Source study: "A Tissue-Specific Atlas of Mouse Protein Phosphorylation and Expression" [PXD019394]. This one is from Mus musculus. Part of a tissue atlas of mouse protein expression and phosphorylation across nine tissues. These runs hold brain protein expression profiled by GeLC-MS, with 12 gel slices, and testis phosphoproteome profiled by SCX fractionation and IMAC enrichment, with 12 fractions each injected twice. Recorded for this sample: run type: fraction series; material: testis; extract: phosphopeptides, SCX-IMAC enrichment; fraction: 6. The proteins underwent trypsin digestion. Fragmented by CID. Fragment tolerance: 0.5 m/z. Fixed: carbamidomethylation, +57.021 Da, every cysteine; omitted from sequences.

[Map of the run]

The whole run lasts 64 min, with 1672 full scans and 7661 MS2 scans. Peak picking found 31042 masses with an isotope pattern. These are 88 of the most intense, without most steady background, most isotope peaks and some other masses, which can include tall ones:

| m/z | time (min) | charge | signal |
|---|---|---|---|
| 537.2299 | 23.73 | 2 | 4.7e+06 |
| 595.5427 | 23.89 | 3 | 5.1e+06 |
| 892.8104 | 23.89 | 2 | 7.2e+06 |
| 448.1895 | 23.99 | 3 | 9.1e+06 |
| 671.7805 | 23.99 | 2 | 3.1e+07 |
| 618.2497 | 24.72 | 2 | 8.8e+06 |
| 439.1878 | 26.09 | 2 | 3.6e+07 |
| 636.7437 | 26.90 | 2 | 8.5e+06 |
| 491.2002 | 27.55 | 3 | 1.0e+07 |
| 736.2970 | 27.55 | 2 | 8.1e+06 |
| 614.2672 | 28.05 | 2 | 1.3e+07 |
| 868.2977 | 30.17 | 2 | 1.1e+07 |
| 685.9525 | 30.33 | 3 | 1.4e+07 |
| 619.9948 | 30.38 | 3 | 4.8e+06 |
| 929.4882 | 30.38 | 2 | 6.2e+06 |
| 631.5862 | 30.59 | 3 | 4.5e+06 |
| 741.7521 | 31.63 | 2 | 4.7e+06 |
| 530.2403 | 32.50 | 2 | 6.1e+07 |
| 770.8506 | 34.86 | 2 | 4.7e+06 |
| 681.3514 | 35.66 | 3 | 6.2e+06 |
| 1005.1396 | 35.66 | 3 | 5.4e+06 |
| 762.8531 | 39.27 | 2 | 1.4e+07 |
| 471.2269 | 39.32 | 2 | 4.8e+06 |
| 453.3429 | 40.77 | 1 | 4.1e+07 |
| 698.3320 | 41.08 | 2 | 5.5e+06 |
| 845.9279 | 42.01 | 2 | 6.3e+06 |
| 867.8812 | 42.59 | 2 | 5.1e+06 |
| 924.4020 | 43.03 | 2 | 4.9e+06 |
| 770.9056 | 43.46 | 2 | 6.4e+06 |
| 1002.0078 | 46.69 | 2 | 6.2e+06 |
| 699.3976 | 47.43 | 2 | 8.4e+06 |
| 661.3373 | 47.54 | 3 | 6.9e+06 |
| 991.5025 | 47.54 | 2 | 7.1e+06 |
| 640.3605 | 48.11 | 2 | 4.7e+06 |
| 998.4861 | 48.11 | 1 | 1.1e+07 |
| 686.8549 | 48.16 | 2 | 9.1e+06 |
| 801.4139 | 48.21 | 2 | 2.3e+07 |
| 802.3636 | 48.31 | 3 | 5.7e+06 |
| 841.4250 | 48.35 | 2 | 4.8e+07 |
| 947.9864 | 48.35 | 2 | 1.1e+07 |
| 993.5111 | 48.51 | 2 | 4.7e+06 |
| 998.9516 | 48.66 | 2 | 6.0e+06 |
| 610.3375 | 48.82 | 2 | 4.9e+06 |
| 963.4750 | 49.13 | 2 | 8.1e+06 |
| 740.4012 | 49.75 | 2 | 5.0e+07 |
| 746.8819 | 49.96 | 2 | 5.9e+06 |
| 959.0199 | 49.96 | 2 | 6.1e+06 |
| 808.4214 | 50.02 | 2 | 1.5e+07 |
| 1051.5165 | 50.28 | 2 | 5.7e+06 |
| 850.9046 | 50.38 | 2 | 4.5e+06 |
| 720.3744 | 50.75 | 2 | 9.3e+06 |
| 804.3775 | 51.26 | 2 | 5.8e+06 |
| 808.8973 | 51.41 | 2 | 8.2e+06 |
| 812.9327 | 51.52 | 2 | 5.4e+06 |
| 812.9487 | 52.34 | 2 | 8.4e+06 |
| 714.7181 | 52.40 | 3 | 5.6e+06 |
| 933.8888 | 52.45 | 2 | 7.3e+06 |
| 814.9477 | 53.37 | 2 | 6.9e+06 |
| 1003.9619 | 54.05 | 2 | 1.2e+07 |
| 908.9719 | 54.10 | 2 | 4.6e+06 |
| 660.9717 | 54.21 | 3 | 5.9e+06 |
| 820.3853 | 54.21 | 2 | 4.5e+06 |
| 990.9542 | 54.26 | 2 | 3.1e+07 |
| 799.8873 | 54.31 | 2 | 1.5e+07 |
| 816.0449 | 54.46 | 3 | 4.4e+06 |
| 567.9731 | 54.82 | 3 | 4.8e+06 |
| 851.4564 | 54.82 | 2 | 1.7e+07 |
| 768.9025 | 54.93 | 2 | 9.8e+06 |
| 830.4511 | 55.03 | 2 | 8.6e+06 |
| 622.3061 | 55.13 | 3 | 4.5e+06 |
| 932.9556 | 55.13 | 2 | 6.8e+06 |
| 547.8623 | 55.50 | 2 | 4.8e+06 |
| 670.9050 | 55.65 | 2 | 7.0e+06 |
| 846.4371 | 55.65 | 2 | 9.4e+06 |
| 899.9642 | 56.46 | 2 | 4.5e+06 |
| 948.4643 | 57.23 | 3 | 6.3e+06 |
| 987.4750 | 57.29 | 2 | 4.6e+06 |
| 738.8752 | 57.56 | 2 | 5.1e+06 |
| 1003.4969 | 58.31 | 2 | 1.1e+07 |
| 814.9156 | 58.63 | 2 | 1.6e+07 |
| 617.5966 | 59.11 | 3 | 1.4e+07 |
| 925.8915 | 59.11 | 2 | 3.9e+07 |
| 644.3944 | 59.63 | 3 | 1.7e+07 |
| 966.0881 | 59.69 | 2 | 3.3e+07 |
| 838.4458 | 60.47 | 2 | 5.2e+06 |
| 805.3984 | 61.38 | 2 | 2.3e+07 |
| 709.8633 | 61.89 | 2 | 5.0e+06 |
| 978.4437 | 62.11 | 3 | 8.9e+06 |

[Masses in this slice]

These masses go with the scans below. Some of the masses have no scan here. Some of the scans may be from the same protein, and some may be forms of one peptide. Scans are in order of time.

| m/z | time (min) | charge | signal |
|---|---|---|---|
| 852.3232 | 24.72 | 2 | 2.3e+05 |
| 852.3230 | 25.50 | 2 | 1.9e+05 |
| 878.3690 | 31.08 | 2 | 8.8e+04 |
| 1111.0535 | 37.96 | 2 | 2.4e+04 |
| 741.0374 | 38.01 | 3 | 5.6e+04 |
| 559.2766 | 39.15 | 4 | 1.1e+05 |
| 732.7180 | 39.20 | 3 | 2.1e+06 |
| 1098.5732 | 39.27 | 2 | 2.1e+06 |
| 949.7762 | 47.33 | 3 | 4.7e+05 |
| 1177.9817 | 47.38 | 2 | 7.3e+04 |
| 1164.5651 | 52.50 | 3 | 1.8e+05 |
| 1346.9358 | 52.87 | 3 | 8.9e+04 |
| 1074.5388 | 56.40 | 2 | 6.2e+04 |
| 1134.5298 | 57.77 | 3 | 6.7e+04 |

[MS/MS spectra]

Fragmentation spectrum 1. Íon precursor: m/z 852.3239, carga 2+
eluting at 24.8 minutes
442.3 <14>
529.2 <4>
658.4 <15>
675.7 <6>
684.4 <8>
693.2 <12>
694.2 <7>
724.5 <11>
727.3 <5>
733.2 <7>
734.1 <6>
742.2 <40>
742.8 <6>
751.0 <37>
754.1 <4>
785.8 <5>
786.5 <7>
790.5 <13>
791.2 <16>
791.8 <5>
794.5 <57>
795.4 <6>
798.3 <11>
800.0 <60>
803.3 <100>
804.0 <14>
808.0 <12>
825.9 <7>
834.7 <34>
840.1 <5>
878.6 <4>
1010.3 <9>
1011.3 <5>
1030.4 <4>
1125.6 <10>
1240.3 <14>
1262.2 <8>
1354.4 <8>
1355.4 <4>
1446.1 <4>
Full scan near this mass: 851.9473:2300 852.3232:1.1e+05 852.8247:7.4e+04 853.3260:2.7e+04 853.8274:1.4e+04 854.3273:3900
Proposed sequence: TRLASES(+79.97)ANDDNEDS
Confidence in the match: fairly high, 90%
Runners-up: TRLAS(+79.97)ESANDDNEDS [very low, 5%]
From: Hepatoma-derived growth factor-related protein 2 (Hdgfl2, Q3UMU9)
Marked peaks for the first candidate: parent-H3PO4++ at 803.3, b14++ at 800.0, b13++ at 742.2, b14-H3PO4++ at 751.0, y7-NH3+ at 791.2, b6+ at 658.4, b4+ at 442.3, b11+ at 1240.3, y7+ at 808.0, b13-H3PO4++ at 693.2, b8-H3PO4+ at 798.3, b10+ at 1125.6, b9+ at 1010.3, b12+ at 1354.4, y11+ at 1262.2, b9+ isotope at 1011.3, b7-H3PO4+ at 727.3, b12+ isotope at 1355.4, b5+ at 529.2

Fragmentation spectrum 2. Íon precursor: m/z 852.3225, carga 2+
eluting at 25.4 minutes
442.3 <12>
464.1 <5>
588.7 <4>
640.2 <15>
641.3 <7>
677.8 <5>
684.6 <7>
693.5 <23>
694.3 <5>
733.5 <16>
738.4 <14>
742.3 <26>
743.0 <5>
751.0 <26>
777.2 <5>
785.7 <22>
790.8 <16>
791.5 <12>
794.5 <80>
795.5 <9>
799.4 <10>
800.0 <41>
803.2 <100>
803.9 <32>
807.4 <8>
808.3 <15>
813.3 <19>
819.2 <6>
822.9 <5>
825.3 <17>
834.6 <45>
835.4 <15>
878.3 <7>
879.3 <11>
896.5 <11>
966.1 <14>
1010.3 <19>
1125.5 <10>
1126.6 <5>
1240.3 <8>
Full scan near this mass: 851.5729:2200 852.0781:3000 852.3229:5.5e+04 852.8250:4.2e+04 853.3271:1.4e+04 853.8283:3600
Same precursor as scan 1. A modification may sit on another residue here, which would move the fragments between the two sites. The peaks in common include scan 1's b4+, b9+, b10+, b11+, b13++, b14++ and y7+.
Proposed sequence: TRLAS(+79.97)ESANDDNEDS
Confidence in the match: fairly high, 85%
Runners-up: T(+79.97)RLASESANDDNEDS [very low, 10%]
From: Hepatoma-derived growth factor-related protein 2 (Hdgfl2, Q3UMU9)
Marked peaks for the first candidate: parent-H3PO4++ at 803.2, b14++ at 800.0, b13++ at 742.3, b14-H3PO4++ at 751.0, b13-H3PO4++ at 693.5, b9+ at 1010.3, b7+ at 825.3, b6-H3PO4+ at 640.2, y7+ at 808.3, y9+ at 966.1, b6+ at 738.4, b4+ at 442.3, b8+ at 896.5, y8+ at 879.3, b10+ at 1125.5, b7-H2O+ at 807.4, b11+ at 1240.3, b8-H2O+ at 878.3, b6-H3PO4+ isotope at 641.3, b12++ at 677.8, y4+ at 464.1, b10+ isotope at 1126.6

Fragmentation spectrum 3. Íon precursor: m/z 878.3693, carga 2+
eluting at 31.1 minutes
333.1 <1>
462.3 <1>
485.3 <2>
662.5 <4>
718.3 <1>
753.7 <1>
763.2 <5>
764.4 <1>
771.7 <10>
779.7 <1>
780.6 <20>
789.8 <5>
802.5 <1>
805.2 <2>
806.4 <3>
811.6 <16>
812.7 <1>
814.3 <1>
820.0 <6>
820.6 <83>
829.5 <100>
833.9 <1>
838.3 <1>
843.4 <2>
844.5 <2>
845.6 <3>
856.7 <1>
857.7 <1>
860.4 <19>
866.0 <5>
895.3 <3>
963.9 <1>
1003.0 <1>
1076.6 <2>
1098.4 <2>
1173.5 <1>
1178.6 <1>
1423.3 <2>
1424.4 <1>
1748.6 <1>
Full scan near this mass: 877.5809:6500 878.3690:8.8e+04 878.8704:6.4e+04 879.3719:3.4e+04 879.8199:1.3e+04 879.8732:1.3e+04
Proposed sequence: SRTAS(+79.97)GSSVT(+79.97)SLEGTR
Confidence in the match: very low, 10%
Runners-up: S(+79.97)RTASGSS(+79.97)VTSLEGTR [very low, 10%]; S(+79.97)RTASGSSVT(+79.97)SLEGTR [very low, 10%]; SRTAS(+79.97)GSS(+79.97)VTSLEGTR [very low, 10%]; none of these [low, 60%]
From: Protein NDRG1 (Ndrg1, Q62433), if the peptide is right
Marked peaks for the first candidate: parent-H3PO4++ at 829.5, y6+ at 662.5, b9-H2O+ at 895.3, y7+ at 843.4, b13+ at 1423.3, b5-H3PO4+ at 485.3, y8-H3PO4+ at 844.5, b8+ at 814.3, b13+ isotope at 1424.4, y4+ at 462.3

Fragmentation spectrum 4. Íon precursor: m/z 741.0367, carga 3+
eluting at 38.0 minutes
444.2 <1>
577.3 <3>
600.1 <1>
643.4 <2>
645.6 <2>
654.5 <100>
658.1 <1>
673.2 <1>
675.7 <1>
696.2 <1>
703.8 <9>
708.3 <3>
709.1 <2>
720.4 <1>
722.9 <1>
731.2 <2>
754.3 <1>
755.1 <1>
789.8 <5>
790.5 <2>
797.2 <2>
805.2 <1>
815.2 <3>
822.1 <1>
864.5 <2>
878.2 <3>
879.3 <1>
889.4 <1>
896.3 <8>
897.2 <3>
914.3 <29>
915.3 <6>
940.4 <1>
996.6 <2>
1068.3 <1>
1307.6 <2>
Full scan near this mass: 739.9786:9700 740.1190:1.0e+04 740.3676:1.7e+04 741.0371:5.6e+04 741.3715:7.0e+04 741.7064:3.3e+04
Proposed sequence: EGSALGQATVPGPPEEEQPVTK
Confidence in the match: fairly high, 90%
From: Transmembrane protease serine 12 (Tmprss12, Q3V0Q7)
Marked peaks: y12++ at 654.5, b10+ at 914.3, y13++ at 703.8, b10-H2O+ at 896.3, b10+ isotope at 915.3, y15++ at 789.8, b10-H2O+ isotope at 897.2, y10++ at 577.3, b9+ at 815.2

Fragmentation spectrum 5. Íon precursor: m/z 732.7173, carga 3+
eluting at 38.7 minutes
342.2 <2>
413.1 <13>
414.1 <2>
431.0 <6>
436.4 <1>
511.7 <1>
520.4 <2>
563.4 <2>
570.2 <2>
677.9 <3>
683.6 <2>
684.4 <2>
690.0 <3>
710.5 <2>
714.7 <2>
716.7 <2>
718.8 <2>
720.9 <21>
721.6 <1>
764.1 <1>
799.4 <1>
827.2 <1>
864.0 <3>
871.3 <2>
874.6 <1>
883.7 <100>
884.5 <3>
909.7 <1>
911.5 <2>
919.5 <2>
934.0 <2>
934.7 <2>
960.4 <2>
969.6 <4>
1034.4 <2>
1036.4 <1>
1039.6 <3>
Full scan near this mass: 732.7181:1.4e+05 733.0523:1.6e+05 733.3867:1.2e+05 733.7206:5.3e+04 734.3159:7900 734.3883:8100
Proposed sequence: (+42.01)-SETAPAASSTLVPAPVEKPSSK
Confidence in the match: fairly high, 90%
From: Histone H1t (H1-6, Q07133)
Marked peaks: y18++ at 883.7, y14++ at 720.9, b4-H2O+ at 413.1, b4+ at 431.0, y20++ at 969.6, y10+ at 1039.6, y20-H2O++ at 960.4, b3-H2O+ at 342.2, b4-H2O+ isotope at 414.1

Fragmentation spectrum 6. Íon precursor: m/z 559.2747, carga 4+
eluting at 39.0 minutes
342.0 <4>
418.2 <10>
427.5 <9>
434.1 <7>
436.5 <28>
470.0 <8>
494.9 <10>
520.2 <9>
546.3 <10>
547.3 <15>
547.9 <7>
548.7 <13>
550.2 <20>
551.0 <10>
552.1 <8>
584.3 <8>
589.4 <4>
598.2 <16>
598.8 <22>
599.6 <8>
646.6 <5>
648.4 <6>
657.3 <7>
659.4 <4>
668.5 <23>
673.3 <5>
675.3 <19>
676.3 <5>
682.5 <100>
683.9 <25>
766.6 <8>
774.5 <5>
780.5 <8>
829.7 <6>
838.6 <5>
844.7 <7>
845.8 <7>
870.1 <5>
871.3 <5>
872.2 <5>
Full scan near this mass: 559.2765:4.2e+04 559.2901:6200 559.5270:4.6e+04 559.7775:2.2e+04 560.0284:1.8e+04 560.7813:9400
Proposed sequence: S(+79.97)ETAPAASSTLVPAPVEKPSSK
Confidence in the match: low, 40%
Runners-up: SET(+79.97)APAASSTLVPAPVEKPSSK [very low, 15%]; SETAPAAS(+79.97)STLVPAPVEKPSSK [very low, 15%]; SETAPAASS(+79.97)TLVPAPVEKPSSK [very low, 10%]; none of these [very low, 20%]
From: Histone H1t (H1-6, Q07133)
Marked peaks for the first candidate: b14++ at 682.5, y8++ at 436.5, y6+ at 675.3, b13-H3PO4++ or b12++ at 598.2, b11++ at 548.7, y4+ at 418.2, y5+ at 546.3, y10++ at 520.2, b16++ at 780.5, y6-H2O+ at 657.3, y7+ at 774.5, y6+ isotope at 676.3

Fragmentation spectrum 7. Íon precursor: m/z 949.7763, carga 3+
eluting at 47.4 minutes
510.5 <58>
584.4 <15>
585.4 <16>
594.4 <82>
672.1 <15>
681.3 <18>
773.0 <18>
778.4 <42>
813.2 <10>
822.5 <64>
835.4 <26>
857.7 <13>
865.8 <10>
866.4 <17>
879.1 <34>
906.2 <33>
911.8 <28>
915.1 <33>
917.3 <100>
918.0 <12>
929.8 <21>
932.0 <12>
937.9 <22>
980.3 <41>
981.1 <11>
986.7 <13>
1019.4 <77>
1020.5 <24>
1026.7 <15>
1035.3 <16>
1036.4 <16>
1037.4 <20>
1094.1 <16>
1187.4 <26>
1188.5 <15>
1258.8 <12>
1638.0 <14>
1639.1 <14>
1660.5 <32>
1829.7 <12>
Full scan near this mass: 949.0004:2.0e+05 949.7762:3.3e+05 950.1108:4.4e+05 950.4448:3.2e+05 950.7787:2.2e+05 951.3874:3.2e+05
Proposed sequence: SFS(+79.97)MQDLTTIRGDGAPAPSGPPPPGTGR
Confidence in the match: low, 50%
Runners-up: S(+79.97)FSMQDLTTIRGDGAPAPSGPPPPGTGR [low, 40%]
From: Receptor expression-enhancing protein 1 (Reep1, Q8BGH4)
Marked peaks for the first candidate: parent-H3PO4+++ at 917.3, y13++ at 594.4, y11+ at 1019.4, y18++ at 822.5, y11++ at 510.5, y8+ at 778.4, y21++ at 980.3, y19++ at 879.1, b17++ at 915.1, b15+ at 1660.5, y9+ at 835.4, b10-NH3+ at 1187.4, y11+ isotope at 1020.5, y20++ at 929.8, y7+ at 681.3, y22++ at 1036.4, b20++ at 1035.3, y23++ at 1094.1, y6+ at 584.4, b10-NH3+ isotope at 1188.5, b20-H3PO4++ at 986.7, b17-H3PO4++ at 865.8

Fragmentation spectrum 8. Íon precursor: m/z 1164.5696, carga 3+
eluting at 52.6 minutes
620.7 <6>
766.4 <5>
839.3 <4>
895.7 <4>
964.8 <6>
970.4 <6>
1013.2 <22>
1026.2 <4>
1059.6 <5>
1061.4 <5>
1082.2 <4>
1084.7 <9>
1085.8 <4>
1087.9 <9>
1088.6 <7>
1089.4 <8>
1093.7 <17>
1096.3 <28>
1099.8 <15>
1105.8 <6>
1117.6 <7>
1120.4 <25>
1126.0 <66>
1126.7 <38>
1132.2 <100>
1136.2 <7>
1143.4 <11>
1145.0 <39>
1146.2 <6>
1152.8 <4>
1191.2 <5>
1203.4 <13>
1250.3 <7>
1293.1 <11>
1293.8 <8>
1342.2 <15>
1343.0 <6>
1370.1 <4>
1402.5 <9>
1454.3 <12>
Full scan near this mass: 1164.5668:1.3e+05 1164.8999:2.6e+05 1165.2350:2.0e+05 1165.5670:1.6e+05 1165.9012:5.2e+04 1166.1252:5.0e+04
Proposed sequence: DLSTS(+79.97)PKPSPIPS(+79.97)PVLGQKPNASQSLLAWCR
Confidence in the match: low, 55%
Runners-up: DLS(+79.97)TSPKPSPIPS(+79.97)PVLGQKPNASQSLLAWCR [very low, 20%]; DLST(+79.97)SPKPSPIPS(+79.97)PVLGQKPNASQSLLAWCR [very low, 10%]; none of these [very low, 15%]
From: EH domain-binding protein 1 (Ehbp1, Q69ZW3)
Marked peaks for the first candidate: parent-H3PO4+++ at 1132.2, y30+++ at 1126.0, y20++ at 1145.0, y19++ or y20-H3PO4++ at 1096.3, y9+ at 1120.4, y18++ at 1013.2, b20++ or y30-H3PO4+++ at 1093.7, y24++ at 1342.2, b11+ at 1203.4, y26++ at 1454.3, y24-H3PO4++ at 1293.1, y12+ at 1402.5, y19-NH3++ or y19-H2O++ at 1087.9, y23++ or b24++ at 1293.8, y22++ at 1250.3, y28+++ at 1059.6, y21-H3PO4++ at 1152.8

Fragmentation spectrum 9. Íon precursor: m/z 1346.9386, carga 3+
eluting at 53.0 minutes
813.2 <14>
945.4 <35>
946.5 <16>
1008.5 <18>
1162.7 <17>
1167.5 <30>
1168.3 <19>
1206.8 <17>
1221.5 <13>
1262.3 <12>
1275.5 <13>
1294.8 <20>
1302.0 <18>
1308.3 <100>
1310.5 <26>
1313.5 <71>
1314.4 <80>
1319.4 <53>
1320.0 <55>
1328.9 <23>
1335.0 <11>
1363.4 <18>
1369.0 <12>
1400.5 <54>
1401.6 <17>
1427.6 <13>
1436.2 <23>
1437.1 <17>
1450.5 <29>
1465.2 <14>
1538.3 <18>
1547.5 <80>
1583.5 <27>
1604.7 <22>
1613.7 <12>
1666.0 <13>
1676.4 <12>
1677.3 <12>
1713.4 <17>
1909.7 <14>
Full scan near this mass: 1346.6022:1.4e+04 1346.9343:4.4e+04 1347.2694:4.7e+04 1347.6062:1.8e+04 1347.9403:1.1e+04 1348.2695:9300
Proposed sequence: HSSFADTGAAPSALSPESPVLATS(+79.97)PEPWGPSLSAS(+79.97)PESR via the M+1 peak
Confidence in the match: low, 40%
Runners-up: HSSFADTGAAPSALSPES(+79.97)PVLATSPEPWGPSLSAS(+79.97)PESR via the M+1 peak [very low, 20%]; HSSFADTGAAPSALSPESPVLATS(+79.97)PEPWGPSLSASPES(+79.97)R via the M+1 peak [very low, 10%]; HSSFADTGAAPSALSPESPVLAT(+79.97)SPEPWGPSLSAS(+79.97)PESR via the M+1 peak [very low, 5%]; none of these [very low, 25%]
From: Chromosome alignment-maintaining phosphoprotein 1 (Champ1, Q8K327), if the peptide is right
Marked peaks for the first candidate: y29++ at 1547.5, parent-H3PO4+++ at 1314.4, b14+ at 1313.5, y24++ at 1320.0, b15+ at 1400.5, b10+ at 945.4, y11+ at 1167.5, y13+ at 1450.5, y24-H2O++ at 1310.5, b28++ at 1436.2, b26++ at 1294.8, y18++ at 1008.5, y29-H2O++ at 1538.3, y25++ at 1363.4, y22++ at 1206.8, b18+ at 1713.4, y21++ at 1162.7, b15+ isotope at 1401.6, b10+ isotope at 946.5, y7+ at 813.2, b20+ at 1909.7, b32++ at 1613.7

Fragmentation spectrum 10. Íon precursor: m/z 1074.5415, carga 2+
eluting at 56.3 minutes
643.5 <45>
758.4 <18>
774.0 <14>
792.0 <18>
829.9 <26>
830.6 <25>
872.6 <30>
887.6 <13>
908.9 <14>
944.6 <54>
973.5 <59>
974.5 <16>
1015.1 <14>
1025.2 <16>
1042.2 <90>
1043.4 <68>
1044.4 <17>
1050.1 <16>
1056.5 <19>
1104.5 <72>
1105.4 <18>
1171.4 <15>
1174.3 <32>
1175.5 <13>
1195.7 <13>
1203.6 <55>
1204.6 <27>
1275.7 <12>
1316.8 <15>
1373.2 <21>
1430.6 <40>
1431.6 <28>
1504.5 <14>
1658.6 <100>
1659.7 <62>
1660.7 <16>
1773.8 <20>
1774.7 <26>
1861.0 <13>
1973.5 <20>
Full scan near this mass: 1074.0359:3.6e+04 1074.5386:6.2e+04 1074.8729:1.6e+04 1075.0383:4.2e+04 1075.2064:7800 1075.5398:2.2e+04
Proposed sequence: not identified

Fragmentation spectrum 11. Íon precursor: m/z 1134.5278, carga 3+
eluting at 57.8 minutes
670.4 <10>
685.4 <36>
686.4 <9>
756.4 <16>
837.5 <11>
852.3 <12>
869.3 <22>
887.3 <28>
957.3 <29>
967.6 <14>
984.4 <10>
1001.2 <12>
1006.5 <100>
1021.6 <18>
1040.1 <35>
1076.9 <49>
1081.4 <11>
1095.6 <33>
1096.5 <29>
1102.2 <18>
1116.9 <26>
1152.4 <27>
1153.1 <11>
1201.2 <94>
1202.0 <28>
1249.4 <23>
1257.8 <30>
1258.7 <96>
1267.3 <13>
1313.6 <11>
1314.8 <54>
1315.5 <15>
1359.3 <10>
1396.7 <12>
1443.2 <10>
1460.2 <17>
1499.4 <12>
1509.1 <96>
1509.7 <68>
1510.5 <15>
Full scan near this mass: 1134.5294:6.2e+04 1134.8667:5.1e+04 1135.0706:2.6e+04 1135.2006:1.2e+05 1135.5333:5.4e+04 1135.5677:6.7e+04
Proposed sequence: GVQTPQYLNPFDEPETFVMIKDS(+79.97)PPQSTR
Confidence in the match: high, 98%
From: EH domain-binding protein 1 (Ehbp1, Q69ZW3)
Marked peaks: y25+++ at 1006.5, y25++ at 1509.1, y20++ at 1201.2, y22++ at 1314.8, y6+ at 685.4, y26+++ at 1040.1, y9+ at 1095.6, y16++ at 957.3, b8+ at 887.3, y20-H3PO4++ or y19++ at 1152.4, y8-H3PO4+ or b8-H2O+ at 869.3, parent-H3PO4+++ at 1102.2, y17++ at 1021.6, y24++ at 1460.2, b7-H2O+ at 756.4, y8+ at 967.6, y7+ at 852.3, b9-NH3+ at 984.4, y11++ at 670.4, b23++ at 1359.3, y6+ isotope at 686.4

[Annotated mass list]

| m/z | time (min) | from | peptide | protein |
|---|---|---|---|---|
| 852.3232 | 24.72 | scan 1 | TRLASES(+79.97)ANDDNEDS (site uncertain) | Hdgfl2 |
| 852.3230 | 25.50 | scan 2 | TRLAS(+79.97)ESANDDNEDS (site uncertain) | Hdgfl2 |
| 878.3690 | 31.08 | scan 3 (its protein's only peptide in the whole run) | SRTAS(+79.97)GSSVT(+79.97)SLEGTR (only a guess) | Ndrg1, if the peptide is right (rests on one peptide) |
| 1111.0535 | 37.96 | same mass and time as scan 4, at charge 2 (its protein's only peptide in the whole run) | EGSALGQATVPGPPEEEQPVTK | Tmprss12 (rests on one peptide) |
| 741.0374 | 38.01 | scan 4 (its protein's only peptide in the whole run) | EGSALGQATVPGPPEEEQPVTK | Tmprss12 (rests on one peptide) |
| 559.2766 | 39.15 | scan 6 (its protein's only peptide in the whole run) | S(+79.97)ETAPAASSTLVPAPVEKPSSK (site uncertain) | H1-6 (rests on one peptide) |
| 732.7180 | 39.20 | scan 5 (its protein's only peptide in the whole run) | (+42.01)-SETAPAASSTLVPAPVEKPSSK | H1-6 (rests on one peptide) |
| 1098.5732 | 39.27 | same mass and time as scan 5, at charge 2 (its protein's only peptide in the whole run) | (+42.01)-SETAPAASSTLVPAPVEKPSSK | H1-6 (rests on one peptide) |
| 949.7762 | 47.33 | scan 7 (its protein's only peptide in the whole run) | SFS(+79.97)MQDLTTIRGDGAPAPSGPPPPGTGR (site uncertain) | Reep1 (rests on one peptide) |
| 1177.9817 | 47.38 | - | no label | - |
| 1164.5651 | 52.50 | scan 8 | DLSTS(+79.97)PKPSPIPS(+79.97)PVLGQKPNASQSLLAWCR (site uncertain) | Ehbp1 |
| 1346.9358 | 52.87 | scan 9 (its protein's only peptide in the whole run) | HSSFADTGAAPSALSPESPVLATS(+79.97)PEPWGPSLSAS(+79.97)PESR via the M+1 peak (only a guess) | Champ1, if the peptide is right (rests on one peptide) |
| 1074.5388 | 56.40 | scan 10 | no label | - |
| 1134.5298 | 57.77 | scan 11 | GVQTPQYLNPFDEPETFVMIKDS(+79.97)PPQSTR | Ehbp1 |

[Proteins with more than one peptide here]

- Scans 8 and 11: 2 peptides of EH domain-binding protein 1 (Ehbp1, Q69ZW3). These scans cover residues 313-341 and 434-464 of its 1231 residues.